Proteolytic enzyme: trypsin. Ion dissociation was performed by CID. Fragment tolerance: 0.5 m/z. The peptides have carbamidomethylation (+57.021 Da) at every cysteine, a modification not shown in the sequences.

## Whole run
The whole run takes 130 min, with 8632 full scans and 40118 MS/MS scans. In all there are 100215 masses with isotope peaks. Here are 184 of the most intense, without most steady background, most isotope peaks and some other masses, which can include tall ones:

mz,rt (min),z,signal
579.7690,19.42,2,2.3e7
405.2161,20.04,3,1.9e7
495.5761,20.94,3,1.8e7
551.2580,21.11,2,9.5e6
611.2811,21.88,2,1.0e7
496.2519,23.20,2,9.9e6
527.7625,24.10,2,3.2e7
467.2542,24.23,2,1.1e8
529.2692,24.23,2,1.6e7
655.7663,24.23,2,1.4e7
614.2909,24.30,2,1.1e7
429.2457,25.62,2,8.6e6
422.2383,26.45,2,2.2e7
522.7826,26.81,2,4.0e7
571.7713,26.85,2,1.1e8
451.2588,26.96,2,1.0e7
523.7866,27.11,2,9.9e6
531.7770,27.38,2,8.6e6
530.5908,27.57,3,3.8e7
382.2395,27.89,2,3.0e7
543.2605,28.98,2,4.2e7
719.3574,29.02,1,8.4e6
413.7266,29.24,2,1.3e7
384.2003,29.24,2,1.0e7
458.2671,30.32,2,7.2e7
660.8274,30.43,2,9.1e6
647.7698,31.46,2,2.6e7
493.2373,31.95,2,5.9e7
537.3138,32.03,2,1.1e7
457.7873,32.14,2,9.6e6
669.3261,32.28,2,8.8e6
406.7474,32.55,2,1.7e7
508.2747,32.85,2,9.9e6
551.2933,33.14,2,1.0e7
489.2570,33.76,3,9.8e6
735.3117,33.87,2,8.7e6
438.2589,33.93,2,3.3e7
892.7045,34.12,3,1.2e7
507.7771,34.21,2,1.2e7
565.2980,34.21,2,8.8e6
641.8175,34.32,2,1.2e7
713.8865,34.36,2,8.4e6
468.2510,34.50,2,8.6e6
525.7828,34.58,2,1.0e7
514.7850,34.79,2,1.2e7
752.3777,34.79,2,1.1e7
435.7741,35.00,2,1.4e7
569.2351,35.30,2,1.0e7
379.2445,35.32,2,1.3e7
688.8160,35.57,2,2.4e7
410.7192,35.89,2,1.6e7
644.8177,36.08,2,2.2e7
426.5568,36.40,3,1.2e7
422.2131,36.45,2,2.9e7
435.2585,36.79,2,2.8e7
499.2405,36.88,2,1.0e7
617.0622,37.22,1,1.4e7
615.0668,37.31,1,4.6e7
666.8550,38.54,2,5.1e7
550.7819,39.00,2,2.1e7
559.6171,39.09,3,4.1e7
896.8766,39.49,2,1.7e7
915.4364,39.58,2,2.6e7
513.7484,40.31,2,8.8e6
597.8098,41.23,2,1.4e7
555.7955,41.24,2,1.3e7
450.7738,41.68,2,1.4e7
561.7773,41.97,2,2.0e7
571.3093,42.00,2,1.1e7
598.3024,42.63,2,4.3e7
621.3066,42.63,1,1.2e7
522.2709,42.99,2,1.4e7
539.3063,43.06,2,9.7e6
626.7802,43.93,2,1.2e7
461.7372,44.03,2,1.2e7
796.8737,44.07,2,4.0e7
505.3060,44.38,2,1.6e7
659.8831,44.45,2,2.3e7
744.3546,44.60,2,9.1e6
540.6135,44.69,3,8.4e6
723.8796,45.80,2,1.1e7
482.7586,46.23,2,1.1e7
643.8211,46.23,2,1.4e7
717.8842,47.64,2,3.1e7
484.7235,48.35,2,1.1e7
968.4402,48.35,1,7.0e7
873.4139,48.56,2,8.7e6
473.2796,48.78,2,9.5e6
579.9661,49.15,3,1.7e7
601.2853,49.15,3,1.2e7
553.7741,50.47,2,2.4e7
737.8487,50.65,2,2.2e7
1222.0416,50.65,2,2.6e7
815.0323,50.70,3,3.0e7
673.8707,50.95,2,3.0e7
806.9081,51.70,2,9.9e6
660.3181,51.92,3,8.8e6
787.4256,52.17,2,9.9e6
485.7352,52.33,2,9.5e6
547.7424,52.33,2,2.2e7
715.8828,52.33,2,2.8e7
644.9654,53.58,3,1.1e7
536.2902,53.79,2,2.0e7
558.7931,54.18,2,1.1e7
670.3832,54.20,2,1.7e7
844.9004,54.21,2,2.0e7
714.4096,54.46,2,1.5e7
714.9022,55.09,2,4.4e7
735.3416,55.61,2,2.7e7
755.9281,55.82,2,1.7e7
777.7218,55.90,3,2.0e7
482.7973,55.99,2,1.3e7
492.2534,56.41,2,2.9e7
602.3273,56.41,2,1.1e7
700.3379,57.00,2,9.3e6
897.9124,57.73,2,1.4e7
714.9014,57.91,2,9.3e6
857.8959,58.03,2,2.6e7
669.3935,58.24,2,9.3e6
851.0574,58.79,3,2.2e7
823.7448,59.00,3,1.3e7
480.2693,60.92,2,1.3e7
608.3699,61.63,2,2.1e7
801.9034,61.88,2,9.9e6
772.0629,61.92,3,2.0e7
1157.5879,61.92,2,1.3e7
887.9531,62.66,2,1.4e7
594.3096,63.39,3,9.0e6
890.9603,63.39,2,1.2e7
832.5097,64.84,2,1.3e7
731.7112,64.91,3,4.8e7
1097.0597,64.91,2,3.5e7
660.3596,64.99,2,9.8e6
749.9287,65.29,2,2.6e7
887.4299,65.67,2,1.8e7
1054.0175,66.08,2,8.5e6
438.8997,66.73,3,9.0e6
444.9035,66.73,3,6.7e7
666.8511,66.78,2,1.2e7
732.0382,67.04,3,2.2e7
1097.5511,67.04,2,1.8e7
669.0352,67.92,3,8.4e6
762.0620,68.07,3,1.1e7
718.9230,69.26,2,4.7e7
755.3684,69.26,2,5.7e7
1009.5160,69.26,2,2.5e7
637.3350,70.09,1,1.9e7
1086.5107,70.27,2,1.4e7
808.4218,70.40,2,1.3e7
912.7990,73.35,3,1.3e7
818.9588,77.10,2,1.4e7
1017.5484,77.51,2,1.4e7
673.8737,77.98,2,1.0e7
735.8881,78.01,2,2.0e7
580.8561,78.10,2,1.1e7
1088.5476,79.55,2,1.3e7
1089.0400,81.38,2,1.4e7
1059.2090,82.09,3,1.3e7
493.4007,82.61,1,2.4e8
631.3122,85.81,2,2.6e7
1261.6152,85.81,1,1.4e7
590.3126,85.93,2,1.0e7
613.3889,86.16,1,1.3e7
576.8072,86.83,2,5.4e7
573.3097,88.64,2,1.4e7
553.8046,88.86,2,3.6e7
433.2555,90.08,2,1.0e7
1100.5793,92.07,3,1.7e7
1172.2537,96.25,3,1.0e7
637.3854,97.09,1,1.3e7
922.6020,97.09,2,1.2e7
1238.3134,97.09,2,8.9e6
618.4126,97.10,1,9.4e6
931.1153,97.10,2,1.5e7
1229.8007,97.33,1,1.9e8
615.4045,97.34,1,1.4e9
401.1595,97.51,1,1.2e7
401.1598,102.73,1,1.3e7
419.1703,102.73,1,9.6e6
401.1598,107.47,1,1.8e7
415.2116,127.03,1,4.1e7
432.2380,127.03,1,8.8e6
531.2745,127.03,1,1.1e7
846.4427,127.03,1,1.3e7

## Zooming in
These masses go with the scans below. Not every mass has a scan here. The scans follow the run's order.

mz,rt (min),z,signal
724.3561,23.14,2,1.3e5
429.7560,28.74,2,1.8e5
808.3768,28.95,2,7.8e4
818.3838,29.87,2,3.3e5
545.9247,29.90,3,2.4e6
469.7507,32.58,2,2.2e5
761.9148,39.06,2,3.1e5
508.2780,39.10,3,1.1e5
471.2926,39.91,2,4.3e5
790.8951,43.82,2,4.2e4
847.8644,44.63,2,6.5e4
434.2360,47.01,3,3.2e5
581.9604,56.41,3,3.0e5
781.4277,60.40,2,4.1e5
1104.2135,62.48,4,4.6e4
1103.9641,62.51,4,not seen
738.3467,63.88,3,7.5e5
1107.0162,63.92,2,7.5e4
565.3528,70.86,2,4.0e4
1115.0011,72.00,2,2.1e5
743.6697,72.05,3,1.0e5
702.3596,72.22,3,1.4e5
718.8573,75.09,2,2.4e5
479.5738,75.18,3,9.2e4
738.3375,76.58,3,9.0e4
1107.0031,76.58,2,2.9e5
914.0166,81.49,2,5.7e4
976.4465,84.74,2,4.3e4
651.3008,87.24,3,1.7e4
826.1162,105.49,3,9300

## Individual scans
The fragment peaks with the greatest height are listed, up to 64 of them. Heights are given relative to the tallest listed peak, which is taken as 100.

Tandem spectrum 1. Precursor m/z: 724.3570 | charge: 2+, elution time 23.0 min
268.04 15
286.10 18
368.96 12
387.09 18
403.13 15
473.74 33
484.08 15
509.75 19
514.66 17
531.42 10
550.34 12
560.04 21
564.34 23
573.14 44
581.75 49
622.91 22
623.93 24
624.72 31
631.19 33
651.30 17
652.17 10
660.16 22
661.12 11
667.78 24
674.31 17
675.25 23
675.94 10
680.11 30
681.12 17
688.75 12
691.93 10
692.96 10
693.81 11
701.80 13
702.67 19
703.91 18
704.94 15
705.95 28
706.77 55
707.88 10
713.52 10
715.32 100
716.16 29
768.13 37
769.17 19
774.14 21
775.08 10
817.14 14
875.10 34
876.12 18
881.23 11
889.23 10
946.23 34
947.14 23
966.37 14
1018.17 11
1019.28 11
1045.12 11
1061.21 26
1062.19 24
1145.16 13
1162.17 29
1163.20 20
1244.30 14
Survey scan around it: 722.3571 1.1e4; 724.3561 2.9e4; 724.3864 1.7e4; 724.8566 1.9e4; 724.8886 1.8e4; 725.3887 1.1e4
Explained peaks:
  403.13 y4
  660.16 y6
  774.14 y7
  875.10 y8
  946.23 y9
  473.74 y9^2+
  1061.21 y10
  1162.17 y11
  581.75 y11^2+
  631.19 y12^2+
  286.10 b3
  387.09 b4
  573.14 b6
  1045.12 b10
  268.04 b3-H2O
  368.96 b4-H2O
  484.08 b5-H2O
  715.32 p-H2O^2+
  661.12 y6 isotope
  775.08 y7 isotope
  876.12 y8 isotope
  947.14 y9 isotope
  1163.20 y11 isotope
Leading candidate: [+42.0106]-GSVTDATNQEAGKK [confident, 99%]

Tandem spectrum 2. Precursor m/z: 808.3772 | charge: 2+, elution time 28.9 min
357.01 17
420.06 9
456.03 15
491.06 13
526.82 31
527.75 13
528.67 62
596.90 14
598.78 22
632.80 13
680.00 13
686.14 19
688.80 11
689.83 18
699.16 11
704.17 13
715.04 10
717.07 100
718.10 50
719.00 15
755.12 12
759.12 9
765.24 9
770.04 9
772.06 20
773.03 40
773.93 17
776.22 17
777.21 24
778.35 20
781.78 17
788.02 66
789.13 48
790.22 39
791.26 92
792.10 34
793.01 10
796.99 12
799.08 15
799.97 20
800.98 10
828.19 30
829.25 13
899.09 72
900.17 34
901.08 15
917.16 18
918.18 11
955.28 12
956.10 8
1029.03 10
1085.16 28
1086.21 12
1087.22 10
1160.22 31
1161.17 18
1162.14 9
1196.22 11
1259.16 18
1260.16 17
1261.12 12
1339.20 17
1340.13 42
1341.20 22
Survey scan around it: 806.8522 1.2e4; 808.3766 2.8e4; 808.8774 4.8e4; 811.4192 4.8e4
Explained peaks:
  420.06 y4
  491.06 y5
  717.07 y7
  788.02 y8
  917.16 y9
  1160.22 y11
  1259.16 y12
  715.04 y14^2+
  357.01 b4
  456.03 b5
  699.16 b7
  828.19 b8
  899.09 b9
  1196.22 b12
  1340.13 b14
  799.08 p-H2O^2+
  718.10 y7 isotope
  829.25 b8 isotope
  900.17 b9 isotope
  918.18 y9 isotope
  1161.17 y11 isotope
  1260.16 y12 isotope
  1341.20 b14 isotope
Leading candidate: DAAVVDQEAPEASGEK [confident, 99%]

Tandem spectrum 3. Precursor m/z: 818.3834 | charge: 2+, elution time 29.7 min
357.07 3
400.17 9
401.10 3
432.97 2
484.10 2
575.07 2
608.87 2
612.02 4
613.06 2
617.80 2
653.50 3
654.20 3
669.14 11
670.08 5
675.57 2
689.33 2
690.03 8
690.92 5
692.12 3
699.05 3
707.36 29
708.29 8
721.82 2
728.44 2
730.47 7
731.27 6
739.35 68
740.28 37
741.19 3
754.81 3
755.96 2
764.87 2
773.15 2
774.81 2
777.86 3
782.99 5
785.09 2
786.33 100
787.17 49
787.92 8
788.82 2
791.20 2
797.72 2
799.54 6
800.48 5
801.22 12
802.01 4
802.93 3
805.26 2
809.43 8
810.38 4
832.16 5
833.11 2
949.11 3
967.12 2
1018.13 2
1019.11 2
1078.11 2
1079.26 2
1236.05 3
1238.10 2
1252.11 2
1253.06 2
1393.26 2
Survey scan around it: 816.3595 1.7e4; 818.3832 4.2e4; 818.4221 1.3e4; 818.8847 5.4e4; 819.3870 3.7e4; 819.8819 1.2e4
Explained peaks:
  400.17 y3
  612.02 y5
  669.14 y6
  832.16 y7
  739.35 y12^2+
  967.12 b8
  949.11 b8-H2O
  401.10 y3 isotope
  613.06 y5 isotope
  670.08 y6 isotope
  833.11 y7 isotope
Leading candidate: SAPQSM[+15.9949]WYGPDRPK [confident, 99%]

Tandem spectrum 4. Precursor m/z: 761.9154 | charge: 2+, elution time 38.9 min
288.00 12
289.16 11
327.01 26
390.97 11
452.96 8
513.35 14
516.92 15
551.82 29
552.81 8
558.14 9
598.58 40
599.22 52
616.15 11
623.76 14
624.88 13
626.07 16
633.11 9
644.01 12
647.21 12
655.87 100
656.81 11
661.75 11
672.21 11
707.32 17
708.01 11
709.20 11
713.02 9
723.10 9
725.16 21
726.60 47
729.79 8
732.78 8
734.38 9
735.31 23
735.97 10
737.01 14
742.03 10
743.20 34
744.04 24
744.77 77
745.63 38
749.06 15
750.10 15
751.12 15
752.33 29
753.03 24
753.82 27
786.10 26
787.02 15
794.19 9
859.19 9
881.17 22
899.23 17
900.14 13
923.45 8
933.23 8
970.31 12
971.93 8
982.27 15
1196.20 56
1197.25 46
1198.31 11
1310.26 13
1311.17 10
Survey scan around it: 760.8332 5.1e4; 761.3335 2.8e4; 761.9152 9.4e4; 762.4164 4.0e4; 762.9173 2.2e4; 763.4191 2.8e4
Explained peaks:
  558.14 y6
  672.21 y7
  786.10 y8
  899.23 y9
  970.31 y10
  1196.20 y12
  599.22 y12^2+
  1310.26 y13
  655.87 y13^2+
  327.01 b3
  737.01 b7
  787.02 y8 isotope
  1197.25 y12 isotope
  1311.17 y13 isotope
Leading candidate: VINPEAINNPAAATK [confident, 99%]

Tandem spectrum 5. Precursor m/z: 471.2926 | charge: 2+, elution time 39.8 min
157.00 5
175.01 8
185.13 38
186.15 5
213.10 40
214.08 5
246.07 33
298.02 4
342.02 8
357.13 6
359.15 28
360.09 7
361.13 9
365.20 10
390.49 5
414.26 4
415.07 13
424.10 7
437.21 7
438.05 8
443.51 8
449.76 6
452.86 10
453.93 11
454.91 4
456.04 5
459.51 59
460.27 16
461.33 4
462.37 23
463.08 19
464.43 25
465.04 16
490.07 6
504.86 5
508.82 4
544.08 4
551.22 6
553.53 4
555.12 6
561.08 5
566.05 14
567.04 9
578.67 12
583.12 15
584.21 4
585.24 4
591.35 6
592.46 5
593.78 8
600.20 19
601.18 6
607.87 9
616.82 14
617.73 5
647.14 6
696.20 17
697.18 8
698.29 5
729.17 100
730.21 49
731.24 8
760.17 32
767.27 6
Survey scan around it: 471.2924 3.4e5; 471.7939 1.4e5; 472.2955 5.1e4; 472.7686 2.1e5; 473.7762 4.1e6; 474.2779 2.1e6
Explained peaks:
  175.01 y1
  246.07 y2
  359.15 y3
  600.20 y5
  729.17 y6
  365.20 y6^2+
  213.10 b2
  583.12 b5
  696.20 b6
  767.27 b7
  157.00 y1-H2O
  566.05 b5-NH3
  185.13 a2
  462.37 p-H2O^2+
  360.09 y3 isotope
  584.21 b5 isotope
  601.18 y5 isotope
  697.18 b6 isotope
  730.21 y6 isotope
Leading candidate: IVEQLLAR [probable, 95%]

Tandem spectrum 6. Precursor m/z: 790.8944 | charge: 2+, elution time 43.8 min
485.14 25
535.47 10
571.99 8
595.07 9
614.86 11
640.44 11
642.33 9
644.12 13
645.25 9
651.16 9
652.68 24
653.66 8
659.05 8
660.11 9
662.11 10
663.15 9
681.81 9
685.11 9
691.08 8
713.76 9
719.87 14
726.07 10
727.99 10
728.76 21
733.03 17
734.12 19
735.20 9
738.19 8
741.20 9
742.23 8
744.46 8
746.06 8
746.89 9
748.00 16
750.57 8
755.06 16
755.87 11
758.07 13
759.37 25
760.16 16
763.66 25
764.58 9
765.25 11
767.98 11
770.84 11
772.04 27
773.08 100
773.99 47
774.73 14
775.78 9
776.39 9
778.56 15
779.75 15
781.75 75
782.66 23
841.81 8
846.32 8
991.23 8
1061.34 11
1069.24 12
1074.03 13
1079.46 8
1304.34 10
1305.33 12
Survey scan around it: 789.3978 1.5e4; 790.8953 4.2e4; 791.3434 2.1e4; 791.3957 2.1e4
Explained peaks:
  846.32 y8
  781.75 p-H2O^2+
Leading candidate: YLTENNLASEGELK [probable, 90%]

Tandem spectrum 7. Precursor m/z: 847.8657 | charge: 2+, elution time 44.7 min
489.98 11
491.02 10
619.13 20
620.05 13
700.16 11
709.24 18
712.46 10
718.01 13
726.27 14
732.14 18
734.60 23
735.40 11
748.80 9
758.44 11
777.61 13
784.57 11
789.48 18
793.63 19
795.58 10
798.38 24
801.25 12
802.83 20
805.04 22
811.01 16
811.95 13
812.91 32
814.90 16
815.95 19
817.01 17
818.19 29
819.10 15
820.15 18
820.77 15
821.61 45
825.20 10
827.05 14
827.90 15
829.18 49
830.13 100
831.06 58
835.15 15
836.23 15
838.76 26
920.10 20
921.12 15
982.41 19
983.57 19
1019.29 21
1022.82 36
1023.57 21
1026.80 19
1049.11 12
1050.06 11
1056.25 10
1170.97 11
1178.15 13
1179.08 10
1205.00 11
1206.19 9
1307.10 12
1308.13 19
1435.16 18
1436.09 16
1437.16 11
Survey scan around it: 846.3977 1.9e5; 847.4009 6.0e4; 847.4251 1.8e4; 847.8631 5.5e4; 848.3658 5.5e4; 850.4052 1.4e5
Explained peaks:
  489.98 y4
  619.13 y5
  805.04 y6
  920.10 y7
  1049.11 y8
  1178.15 y9
  1205.00 b9
  838.76 p-H2O^2+
  1179.08 y9 isotope
  1206.19 b9 isotope
Leading candidate: VCQEEEDWETIEK [confident, 99%]

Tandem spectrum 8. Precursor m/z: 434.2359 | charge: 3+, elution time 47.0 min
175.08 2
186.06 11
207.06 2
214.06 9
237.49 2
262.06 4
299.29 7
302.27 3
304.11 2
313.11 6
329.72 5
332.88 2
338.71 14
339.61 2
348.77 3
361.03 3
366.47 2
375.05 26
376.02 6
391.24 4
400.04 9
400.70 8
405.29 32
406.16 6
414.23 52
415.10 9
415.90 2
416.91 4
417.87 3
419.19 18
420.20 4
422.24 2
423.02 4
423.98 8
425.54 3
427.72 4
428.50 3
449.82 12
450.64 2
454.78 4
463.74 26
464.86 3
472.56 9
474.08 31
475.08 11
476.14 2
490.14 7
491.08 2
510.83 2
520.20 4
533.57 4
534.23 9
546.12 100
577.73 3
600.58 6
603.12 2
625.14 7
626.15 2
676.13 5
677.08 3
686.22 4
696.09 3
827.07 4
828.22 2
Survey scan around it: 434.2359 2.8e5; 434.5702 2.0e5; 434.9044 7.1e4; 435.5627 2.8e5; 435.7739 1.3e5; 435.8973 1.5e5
Explained peaks: no assignments
Leading candidate: none found

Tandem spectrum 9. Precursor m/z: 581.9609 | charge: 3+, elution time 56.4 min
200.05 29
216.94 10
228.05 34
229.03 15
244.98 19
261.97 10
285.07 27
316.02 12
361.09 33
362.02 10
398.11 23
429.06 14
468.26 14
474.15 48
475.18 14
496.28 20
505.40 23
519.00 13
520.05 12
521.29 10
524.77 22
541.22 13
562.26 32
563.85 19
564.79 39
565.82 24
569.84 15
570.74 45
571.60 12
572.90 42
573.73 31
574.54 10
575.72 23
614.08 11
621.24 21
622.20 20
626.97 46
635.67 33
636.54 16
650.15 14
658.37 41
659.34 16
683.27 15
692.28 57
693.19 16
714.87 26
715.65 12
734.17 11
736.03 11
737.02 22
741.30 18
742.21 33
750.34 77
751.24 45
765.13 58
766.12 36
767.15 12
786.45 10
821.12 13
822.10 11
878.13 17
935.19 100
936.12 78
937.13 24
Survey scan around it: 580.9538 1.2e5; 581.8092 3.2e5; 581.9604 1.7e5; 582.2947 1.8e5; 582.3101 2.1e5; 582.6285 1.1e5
Explained peaks:
  261.97 y2
  361.09 y3
  474.15 y4
  621.24 y5
  658.37 y12^2+
  714.87 y13^2+
  750.34 y14^2+
  244.98 b2
  316.02 b3
  429.06 b4
  519.00 b10^2+
  562.26 b11^2+
  635.67 b12^2+
  692.28 b13^2+
  742.21 b14^2+
  626.97 b12-H2O^2+
  362.02 y3 isotope
  475.18 y4 isotope
Leading candidate: DEAINHLGADSFLVSR [confident, 99%]

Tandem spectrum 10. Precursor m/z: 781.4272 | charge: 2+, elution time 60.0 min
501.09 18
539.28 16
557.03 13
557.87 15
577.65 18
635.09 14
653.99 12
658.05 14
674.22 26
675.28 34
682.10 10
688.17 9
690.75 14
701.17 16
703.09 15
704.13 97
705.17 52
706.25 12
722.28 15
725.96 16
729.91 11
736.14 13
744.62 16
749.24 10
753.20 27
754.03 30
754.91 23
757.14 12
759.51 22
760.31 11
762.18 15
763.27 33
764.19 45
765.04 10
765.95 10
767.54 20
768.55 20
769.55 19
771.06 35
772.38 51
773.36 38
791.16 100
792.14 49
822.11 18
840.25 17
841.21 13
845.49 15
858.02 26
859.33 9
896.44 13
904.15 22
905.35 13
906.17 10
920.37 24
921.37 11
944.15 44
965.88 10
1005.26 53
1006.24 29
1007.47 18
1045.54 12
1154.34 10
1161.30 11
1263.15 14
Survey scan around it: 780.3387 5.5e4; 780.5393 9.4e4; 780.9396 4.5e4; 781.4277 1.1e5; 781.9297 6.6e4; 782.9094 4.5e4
Explained peaks:
  704.13 y6
  791.16 y7
  904.15 y8
  1005.26 y9
  1161.30 y11
  674.22 y13^2+
  557.03 b6
  658.05 b7
  771.06 b8
  753.20 b8-H2O
  840.25 b9-H2O
  772.38 p-H2O^2+
  705.17 y6 isotope
  792.14 y7 isotope
  1006.24 y9 isotope
Leading candidate: ITADGVTISPPYSLK [probable, 90%]

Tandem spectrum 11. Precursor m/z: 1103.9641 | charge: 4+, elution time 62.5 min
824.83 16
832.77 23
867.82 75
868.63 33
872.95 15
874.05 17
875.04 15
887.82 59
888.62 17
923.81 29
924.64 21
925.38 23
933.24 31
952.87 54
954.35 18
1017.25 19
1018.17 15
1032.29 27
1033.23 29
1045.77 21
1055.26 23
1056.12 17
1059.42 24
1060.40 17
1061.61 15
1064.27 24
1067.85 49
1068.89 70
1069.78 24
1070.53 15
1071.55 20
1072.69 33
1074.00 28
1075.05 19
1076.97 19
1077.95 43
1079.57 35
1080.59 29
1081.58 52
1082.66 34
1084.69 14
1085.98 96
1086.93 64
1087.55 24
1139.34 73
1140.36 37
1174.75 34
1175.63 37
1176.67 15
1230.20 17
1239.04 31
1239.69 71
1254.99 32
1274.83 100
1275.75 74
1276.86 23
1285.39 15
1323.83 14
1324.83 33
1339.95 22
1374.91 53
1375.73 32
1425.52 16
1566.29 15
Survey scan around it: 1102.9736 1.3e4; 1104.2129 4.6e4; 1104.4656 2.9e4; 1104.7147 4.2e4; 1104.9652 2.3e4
Explained peaks:
  1139.34 y19^2+
  1239.69 y21^2+
  1324.83 y23^2+
  1374.91 y24^2+
  832.77 b15^2+
  1033.23 b19^2+
  1068.89 b20^2+
  1254.99 b23^2+
  1339.95 b25^2+
  933.24 b8 or b17^2+
  1274.83 y22^2+ or b24-H2O^2+
Leading candidate: YPDEKDGQVSDEAMVTVAEADEEGIPEEEEEYHDASDER [probable, 90%]

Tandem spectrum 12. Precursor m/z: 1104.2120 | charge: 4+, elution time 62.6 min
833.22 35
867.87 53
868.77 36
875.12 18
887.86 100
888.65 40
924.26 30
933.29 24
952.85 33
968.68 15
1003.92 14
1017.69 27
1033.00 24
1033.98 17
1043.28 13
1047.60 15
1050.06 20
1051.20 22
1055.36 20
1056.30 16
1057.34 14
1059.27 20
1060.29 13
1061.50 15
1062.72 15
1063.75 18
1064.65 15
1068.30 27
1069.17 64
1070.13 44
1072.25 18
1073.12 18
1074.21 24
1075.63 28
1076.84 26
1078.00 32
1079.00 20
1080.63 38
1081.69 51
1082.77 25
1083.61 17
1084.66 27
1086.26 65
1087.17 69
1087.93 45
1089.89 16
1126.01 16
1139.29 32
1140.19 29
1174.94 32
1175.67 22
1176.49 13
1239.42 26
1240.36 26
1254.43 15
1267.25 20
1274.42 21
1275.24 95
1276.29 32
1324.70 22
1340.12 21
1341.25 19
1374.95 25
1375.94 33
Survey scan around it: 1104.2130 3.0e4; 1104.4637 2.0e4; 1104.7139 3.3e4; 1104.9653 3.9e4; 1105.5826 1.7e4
Explained peaks:
  1139.29 y19^2+
  1174.94 y20^2+
  1239.42 y21^2+
  1275.24 y22^2+
  1324.70 y23^2+
  968.68 b18^2+
  1033.00 b19^2+
  1126.01 b21^2+
  1340.12 b25^2+
  933.29 b8 or b17^2+
  1017.69 y27^3+ or y17^2+
Leading candidate: YPDEKDGQVSDEAMVTVAEADEEGIPEEEEEYHDASDER via the M+1 peak [probable, 90%]

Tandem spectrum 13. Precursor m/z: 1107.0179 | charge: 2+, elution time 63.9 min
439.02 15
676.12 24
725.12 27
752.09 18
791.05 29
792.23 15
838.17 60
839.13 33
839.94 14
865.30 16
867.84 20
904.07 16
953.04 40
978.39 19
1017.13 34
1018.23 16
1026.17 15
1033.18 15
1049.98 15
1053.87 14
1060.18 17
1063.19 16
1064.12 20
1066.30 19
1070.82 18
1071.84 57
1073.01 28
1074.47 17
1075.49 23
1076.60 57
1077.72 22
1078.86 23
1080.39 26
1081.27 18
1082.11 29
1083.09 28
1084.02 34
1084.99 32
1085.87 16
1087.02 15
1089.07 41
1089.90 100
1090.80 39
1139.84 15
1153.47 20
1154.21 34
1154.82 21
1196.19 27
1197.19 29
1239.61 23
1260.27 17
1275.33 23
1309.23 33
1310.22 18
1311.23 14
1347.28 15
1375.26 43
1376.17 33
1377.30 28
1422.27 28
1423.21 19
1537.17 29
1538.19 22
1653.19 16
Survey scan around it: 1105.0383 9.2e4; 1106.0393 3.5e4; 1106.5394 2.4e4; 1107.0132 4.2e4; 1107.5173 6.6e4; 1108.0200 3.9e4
Explained peaks:
  439.02 y3
  725.12 y6
  838.17 y7
  953.04 y8
  1082.11 y9
  1196.19 y10
  1309.23 y11
  1422.27 y12
  978.39 y17^2+
  676.12 b6
  791.05 b7
  904.07 b8
  1017.13 b9
  1260.27 b11
  1375.26 b12
  1064.12 y9-H2O
  792.23 b7 isotope
  839.13 y7 isotope
  1018.23 b9 isotope
  1310.22 y11 isotope
  1376.17 b12 isotope
  1423.21 y12 isotope
Leading candidate: KEFGVDDLLNEDLGNDYEK [confident, 99%]

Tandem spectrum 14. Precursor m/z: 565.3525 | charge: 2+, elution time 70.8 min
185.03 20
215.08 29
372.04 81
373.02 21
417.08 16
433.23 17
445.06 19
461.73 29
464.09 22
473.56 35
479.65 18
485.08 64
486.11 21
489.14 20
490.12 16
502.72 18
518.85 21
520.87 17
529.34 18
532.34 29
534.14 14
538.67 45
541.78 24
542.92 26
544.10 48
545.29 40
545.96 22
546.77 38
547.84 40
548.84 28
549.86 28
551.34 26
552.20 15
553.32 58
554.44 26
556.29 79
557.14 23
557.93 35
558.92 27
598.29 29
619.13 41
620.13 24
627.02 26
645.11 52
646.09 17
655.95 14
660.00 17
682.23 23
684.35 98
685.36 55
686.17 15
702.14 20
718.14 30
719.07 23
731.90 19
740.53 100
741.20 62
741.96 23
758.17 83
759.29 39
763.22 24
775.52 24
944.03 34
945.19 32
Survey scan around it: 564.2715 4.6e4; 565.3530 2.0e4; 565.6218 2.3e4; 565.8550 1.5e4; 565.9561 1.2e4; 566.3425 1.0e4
Explained peaks:
  372.04 y3
  485.08 y4
  598.29 y5
  473.56 y8^2+
  185.03 b2
  445.06 b4
  645.11 b6
  758.17 b7
  417.08 a4
  556.29 p-H2O^2+
  373.02 y3 isotope
  486.11 y4 isotope
  646.09 b6 isotope
  759.29 b7 isotope
Leading candidate: ALFLSLLPQK [confident, 99%]

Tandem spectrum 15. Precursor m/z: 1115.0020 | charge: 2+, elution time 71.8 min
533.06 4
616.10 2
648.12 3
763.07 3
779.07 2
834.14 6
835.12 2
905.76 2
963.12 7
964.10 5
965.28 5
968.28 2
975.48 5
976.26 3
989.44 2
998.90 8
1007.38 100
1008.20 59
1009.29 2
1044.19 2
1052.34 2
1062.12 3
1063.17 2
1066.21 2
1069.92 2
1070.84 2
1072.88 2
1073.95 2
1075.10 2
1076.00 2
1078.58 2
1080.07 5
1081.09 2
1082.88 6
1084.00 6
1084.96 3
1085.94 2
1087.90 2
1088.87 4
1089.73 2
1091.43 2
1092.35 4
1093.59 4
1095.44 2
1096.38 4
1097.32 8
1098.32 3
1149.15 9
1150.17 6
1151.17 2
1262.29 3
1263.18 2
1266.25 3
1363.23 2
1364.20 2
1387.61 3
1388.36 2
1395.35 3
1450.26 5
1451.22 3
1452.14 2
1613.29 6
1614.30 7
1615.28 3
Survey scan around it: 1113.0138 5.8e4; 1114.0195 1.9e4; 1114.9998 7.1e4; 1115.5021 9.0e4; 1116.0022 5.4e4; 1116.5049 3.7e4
Explained peaks:
  533.06 y4
  648.12 y5
  763.07 y6
  834.14 y7
  963.12 y8
  1149.15 y9
  1262.29 y10
  1363.23 y11
  1450.26 y12
  1007.38 y17^2+
  616.10 b6
  779.07 b7
  1080.07 b10
  1266.25 b11
  1395.35 b12
  835.12 y7 isotope
  964.10 y8 isotope
  1081.09 b10 isotope
  1150.17 y9 isotope
  1263.18 y10 isotope
  1364.20 y11 isotope
  1451.22 y12 isotope
Leading candidate: SQPM[+15.9949]GVYSTLWEADDWATR [confident, 99%]

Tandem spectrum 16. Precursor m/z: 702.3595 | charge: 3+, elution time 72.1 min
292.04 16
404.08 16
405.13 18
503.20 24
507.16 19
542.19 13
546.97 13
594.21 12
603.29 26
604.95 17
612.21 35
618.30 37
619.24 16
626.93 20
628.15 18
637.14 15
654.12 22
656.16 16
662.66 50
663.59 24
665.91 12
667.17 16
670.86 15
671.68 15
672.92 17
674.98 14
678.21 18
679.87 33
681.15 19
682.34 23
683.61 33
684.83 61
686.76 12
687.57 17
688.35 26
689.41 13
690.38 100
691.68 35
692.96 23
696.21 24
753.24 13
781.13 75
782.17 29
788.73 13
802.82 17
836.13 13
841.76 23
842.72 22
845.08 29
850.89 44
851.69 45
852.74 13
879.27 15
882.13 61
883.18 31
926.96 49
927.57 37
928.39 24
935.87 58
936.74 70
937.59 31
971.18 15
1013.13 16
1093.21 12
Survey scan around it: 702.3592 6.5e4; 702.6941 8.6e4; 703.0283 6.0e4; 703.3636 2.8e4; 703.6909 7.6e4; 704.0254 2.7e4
Explained peaks:
  404.08 y4
  618.30 y6
  781.13 y7
  882.13 y8
  1013.13 y9
  507.16 y9^2+
  850.89 y15^2+
  935.87 y17^2+
  292.04 b3
  405.13 b4
  546.97 b10^2+
  612.21 b11^2+
  662.66 b12^2+
  851.69 b15^2+
  936.74 b17^2+
  603.29 b11-H2O^2+
  503.20 y5 or b9^2+
  696.21 p-H2O^3+
  619.24 y6 isotope
  782.17 y7 isotope
  883.18 y8 isotope
Leading candidate: SFGLFKPDLSMTYDVGLSK [confident, 99%]

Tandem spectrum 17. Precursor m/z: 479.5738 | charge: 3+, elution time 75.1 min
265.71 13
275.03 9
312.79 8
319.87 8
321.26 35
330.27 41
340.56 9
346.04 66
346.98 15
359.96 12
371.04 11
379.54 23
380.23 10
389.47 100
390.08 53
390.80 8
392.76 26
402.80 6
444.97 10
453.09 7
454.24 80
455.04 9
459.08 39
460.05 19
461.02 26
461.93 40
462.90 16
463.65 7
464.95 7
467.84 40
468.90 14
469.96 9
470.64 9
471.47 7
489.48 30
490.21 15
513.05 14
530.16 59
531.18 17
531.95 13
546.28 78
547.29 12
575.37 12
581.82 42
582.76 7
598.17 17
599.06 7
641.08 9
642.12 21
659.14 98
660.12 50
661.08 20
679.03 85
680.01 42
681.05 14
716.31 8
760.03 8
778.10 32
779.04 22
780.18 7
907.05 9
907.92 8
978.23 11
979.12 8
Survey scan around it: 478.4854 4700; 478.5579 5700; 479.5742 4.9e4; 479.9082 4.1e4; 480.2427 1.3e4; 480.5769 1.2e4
Explained peaks:
  275.03 y2
  346.04 y3
  459.08 y4
  530.16 y5
  265.71 y5^2+
  659.14 y6
  330.27 y6^2+
  379.54 y7^2+
  453.09 y8^2+
  575.37 y10^2+
  679.03 b5
  778.10 b6
  389.47 b6^2+
  907.05 b7
  454.24 b7^2+
  978.23 b8
  489.48 b8^2+
  546.28 b9^2+
  581.82 b10^2+
  642.12 y6-NH3
  531.18 y5 isotope
  660.12 y6 isotope
  680.01 b5 isotope
  979.12 b8 isotope
Leading candidate: TWDEFVEALAQK [confident, 99%]

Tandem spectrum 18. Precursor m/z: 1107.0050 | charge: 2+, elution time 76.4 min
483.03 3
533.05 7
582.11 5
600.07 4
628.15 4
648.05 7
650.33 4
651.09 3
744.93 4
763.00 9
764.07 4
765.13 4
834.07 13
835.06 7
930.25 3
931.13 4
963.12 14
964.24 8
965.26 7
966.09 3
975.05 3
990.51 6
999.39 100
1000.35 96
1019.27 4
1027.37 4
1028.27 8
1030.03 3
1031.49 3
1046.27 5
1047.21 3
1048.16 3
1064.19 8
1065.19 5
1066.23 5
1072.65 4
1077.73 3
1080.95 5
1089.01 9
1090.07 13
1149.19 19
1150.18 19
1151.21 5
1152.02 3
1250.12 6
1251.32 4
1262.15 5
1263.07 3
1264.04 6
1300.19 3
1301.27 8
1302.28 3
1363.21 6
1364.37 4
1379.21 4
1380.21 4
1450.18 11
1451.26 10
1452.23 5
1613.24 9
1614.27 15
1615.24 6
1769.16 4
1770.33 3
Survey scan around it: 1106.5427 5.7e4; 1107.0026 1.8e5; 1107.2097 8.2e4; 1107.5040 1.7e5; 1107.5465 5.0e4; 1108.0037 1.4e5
Compared with scan 15, this peptide measures about 15.99 Da lighter. Shared peaks include that scan's y4, y5, y7, y8 and y9. Shifted by that mass, divided by the ion's charge: scan 15's b6 to 600.07, b10 to 1064.19, b12 to 1379.21, y17^2+ to 999.39.
Explained peaks:
  533.05 y4
  648.05 y5
  834.07 y7
  963.12 y8
  1149.19 y9
  1613.24 y13
  999.39 y17^2+
  600.07 b6
  1064.19 b10
  1379.21 b12
  483.03 b5-H2O
  582.11 b6-H2O
  1046.27 b10-H2O
  763.00 y6 or b7
  1450.18 y12 or b13
  835.06 y7 isotope
  964.24 y8 isotope
  1065.19 b10 isotope
  1380.21 b12 isotope
Leading candidate: SQPMGVYSTLWEADDWATR [confident, 99%]

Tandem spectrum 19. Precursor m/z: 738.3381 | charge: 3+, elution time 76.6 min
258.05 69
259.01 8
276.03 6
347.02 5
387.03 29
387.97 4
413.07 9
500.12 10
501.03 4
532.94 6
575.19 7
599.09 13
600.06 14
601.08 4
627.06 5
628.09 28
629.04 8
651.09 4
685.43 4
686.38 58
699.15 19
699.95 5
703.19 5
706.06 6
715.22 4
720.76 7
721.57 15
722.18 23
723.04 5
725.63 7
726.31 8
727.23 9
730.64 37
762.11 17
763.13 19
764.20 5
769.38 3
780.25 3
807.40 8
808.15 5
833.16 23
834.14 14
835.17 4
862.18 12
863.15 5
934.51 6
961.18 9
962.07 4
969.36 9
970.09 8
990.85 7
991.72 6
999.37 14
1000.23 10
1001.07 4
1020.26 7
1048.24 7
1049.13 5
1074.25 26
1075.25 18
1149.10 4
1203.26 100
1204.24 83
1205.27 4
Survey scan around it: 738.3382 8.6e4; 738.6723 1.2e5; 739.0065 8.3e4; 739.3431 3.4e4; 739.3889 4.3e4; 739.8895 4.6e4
Explained peaks:
  276.03 y2
  347.02 y3
  575.19 y9^2+
  807.40 y13^2+
  999.37 y17^2+
  600.06 b6
  969.36 b17^2+
  258.05 y2-H2O
  833.16 b8-NH3
  763.13 y6 or b7
  601.08 b6 isotope
Leading candidate: SQPMGVYSTLWEADDWATR [confident, 99%]

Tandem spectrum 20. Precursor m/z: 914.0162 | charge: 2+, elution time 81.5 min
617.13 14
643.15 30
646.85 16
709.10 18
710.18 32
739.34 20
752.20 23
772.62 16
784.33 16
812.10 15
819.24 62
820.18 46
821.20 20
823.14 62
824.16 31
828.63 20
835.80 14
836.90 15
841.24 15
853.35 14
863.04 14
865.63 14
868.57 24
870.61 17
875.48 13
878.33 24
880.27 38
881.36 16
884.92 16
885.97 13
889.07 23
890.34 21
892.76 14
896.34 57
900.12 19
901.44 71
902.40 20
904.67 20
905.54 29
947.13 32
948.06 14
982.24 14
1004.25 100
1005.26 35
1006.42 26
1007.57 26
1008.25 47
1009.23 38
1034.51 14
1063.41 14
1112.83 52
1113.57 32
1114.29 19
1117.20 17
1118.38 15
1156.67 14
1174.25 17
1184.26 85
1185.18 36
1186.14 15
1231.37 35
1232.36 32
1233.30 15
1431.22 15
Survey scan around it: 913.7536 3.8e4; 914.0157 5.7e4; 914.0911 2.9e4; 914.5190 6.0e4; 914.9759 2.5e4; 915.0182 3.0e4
Explained peaks:
  819.24 y7
  947.13 y8
  1004.25 y9
  1174.25 y11
  1231.37 y12
  710.18 b9
  823.14 b10
  880.27 b11
  1008.25 b12
  904.67 p-H2O^2+
  824.16 b10 isotope
  881.36 b11 isotope
  948.06 y8 isotope
  1005.26 y9 isotope
  1009.23 b12 isotope
  1232.36 y12 isotope
Leading candidate: VAIIGAAGGIGQPLSMLMK [unlikely, 35%] or VAILGAAGGIGQPLSMLMK [unlikely, 35%] or VAILGAAGGIGQPLAM[+15.9949]LMK [unlikely, 30%]

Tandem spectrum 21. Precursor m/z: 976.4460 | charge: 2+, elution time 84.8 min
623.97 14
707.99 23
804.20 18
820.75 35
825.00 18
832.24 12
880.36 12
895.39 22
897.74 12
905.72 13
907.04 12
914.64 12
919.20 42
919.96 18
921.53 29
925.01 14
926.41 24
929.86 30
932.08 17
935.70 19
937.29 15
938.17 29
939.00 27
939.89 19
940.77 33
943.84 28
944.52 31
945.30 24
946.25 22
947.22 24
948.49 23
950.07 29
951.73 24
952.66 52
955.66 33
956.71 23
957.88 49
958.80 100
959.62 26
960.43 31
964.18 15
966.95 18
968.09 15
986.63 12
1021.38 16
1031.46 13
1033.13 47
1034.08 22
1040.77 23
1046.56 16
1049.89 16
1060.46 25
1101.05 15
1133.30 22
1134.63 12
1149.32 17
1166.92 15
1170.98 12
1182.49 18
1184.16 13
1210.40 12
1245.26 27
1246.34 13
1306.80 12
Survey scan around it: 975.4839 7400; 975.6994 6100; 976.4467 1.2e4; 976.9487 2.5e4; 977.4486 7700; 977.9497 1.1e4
Explained peaks:
  804.20 y6
  932.08 y7
  1033.13 y8
  1245.26 y10
  919.20 b8
  1034.08 y8 isotope
  1246.34 y10 isotope
Leading candidate: DVMDM[+15.9949]VLVTQYFDTMK [possible, 60%] or DVM[+15.9949]DMVLVTQYFDTMK [unlikely, 30%]
Same sequence; the site is what is uncertain.

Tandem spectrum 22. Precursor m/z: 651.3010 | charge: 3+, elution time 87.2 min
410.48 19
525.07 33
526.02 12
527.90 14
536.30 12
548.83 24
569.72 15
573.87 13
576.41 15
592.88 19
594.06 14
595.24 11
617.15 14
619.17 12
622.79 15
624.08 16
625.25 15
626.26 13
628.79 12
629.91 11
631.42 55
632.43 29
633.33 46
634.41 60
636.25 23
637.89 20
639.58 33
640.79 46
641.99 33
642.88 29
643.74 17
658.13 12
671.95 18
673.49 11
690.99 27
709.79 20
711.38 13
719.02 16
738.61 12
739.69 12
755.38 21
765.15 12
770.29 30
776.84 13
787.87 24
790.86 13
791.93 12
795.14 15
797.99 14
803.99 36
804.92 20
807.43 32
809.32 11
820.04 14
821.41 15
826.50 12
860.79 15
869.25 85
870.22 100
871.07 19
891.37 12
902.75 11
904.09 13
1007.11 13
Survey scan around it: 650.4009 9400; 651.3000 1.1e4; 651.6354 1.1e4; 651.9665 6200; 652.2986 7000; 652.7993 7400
Explained peaks:
  525.07 y8^2+
  631.42 y10^2+
  803.99 y13^2+
  869.25 y14^2+
  639.58 b11-H2O^2+
  770.29 b13-H2O^2+
Leading candidate: DVMDMVLVTQYFDTM[+15.9949]K [likely, 65%]

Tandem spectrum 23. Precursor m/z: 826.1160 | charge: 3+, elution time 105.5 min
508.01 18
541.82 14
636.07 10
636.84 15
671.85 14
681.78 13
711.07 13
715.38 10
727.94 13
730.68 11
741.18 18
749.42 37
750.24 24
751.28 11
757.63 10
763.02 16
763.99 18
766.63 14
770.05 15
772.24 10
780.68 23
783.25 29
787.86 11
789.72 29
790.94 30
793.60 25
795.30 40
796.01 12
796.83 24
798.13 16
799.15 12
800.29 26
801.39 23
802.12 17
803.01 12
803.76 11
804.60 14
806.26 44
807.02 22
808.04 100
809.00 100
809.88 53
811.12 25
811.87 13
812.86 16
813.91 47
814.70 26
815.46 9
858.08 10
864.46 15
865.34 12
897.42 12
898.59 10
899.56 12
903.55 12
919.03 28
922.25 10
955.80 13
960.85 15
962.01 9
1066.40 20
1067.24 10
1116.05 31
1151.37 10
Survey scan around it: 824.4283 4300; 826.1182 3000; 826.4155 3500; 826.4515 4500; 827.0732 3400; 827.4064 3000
Explained peaks:
  749.42 y6
  903.55 y17^2+
  636.84 b12^2+
  864.46 b17^2+
  1116.05 b21^2+
  806.26 b16-H2O^2+
Leading candidate: LDELSLVDNATTATAIVLQYVAR [likely, 70%]

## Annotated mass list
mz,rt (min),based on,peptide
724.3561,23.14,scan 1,[+42.0106]-GSVTDATNQEAGKK
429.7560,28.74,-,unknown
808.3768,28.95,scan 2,DAAVVDQEAPEASGEK
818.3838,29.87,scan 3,SAPQSM[+15.9949]WYGPDRPK
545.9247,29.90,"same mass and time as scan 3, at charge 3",SAPQSM[+15.9949]WYGPDRPK
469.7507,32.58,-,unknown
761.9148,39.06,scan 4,VINPEAINNPAAATK
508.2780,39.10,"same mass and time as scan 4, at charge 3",VINPEAINNPAAATK
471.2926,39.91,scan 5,IVEQLLAR
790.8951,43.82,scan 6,YLTENNLASEGELK
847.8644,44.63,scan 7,VCQEEEDWETIEK
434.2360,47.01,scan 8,unknown
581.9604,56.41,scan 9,DEAINHLGADSFLVSR
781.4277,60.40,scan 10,ITADGVTISPPYSLK
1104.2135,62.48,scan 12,YPDEKDGQVSDEAMVTVAEADEEGIPEEEEEYHDASDER via the M+1 peak
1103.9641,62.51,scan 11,YPDEKDGQVSDEAMVTVAEADEEGIPEEEEEYHDASDER
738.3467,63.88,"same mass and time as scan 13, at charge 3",KEFGVDDLLNEDLGNDYEK
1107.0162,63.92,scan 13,KEFGVDDLLNEDLGNDYEK
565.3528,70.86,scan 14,ALFLSLLPQK
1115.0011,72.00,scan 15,SQPM[+15.9949]GVYSTLWEADDWATR
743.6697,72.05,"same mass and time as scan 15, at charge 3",SQPM[+15.9949]GVYSTLWEADDWATR
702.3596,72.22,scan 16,SFGLFKPDLSMTYDVGLSK
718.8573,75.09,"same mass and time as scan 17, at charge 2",TWDEFVEALAQK
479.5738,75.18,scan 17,TWDEFVEALAQK
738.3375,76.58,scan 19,SQPMGVYSTLWEADDWATR
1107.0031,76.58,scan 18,SQPMGVYSTLWEADDWATR
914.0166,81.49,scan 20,VAIIGAAGGIGQPLSMLMK (only a guess)
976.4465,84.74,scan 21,DVMDM[+15.9949]VLVTQYFDTMK (site uncertain)
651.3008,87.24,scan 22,DVMDMVLVTQYFDTM[+15.9949]K (uncertain)
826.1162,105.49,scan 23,LDELSLVDNATTATAIVLQYVAR (uncertain)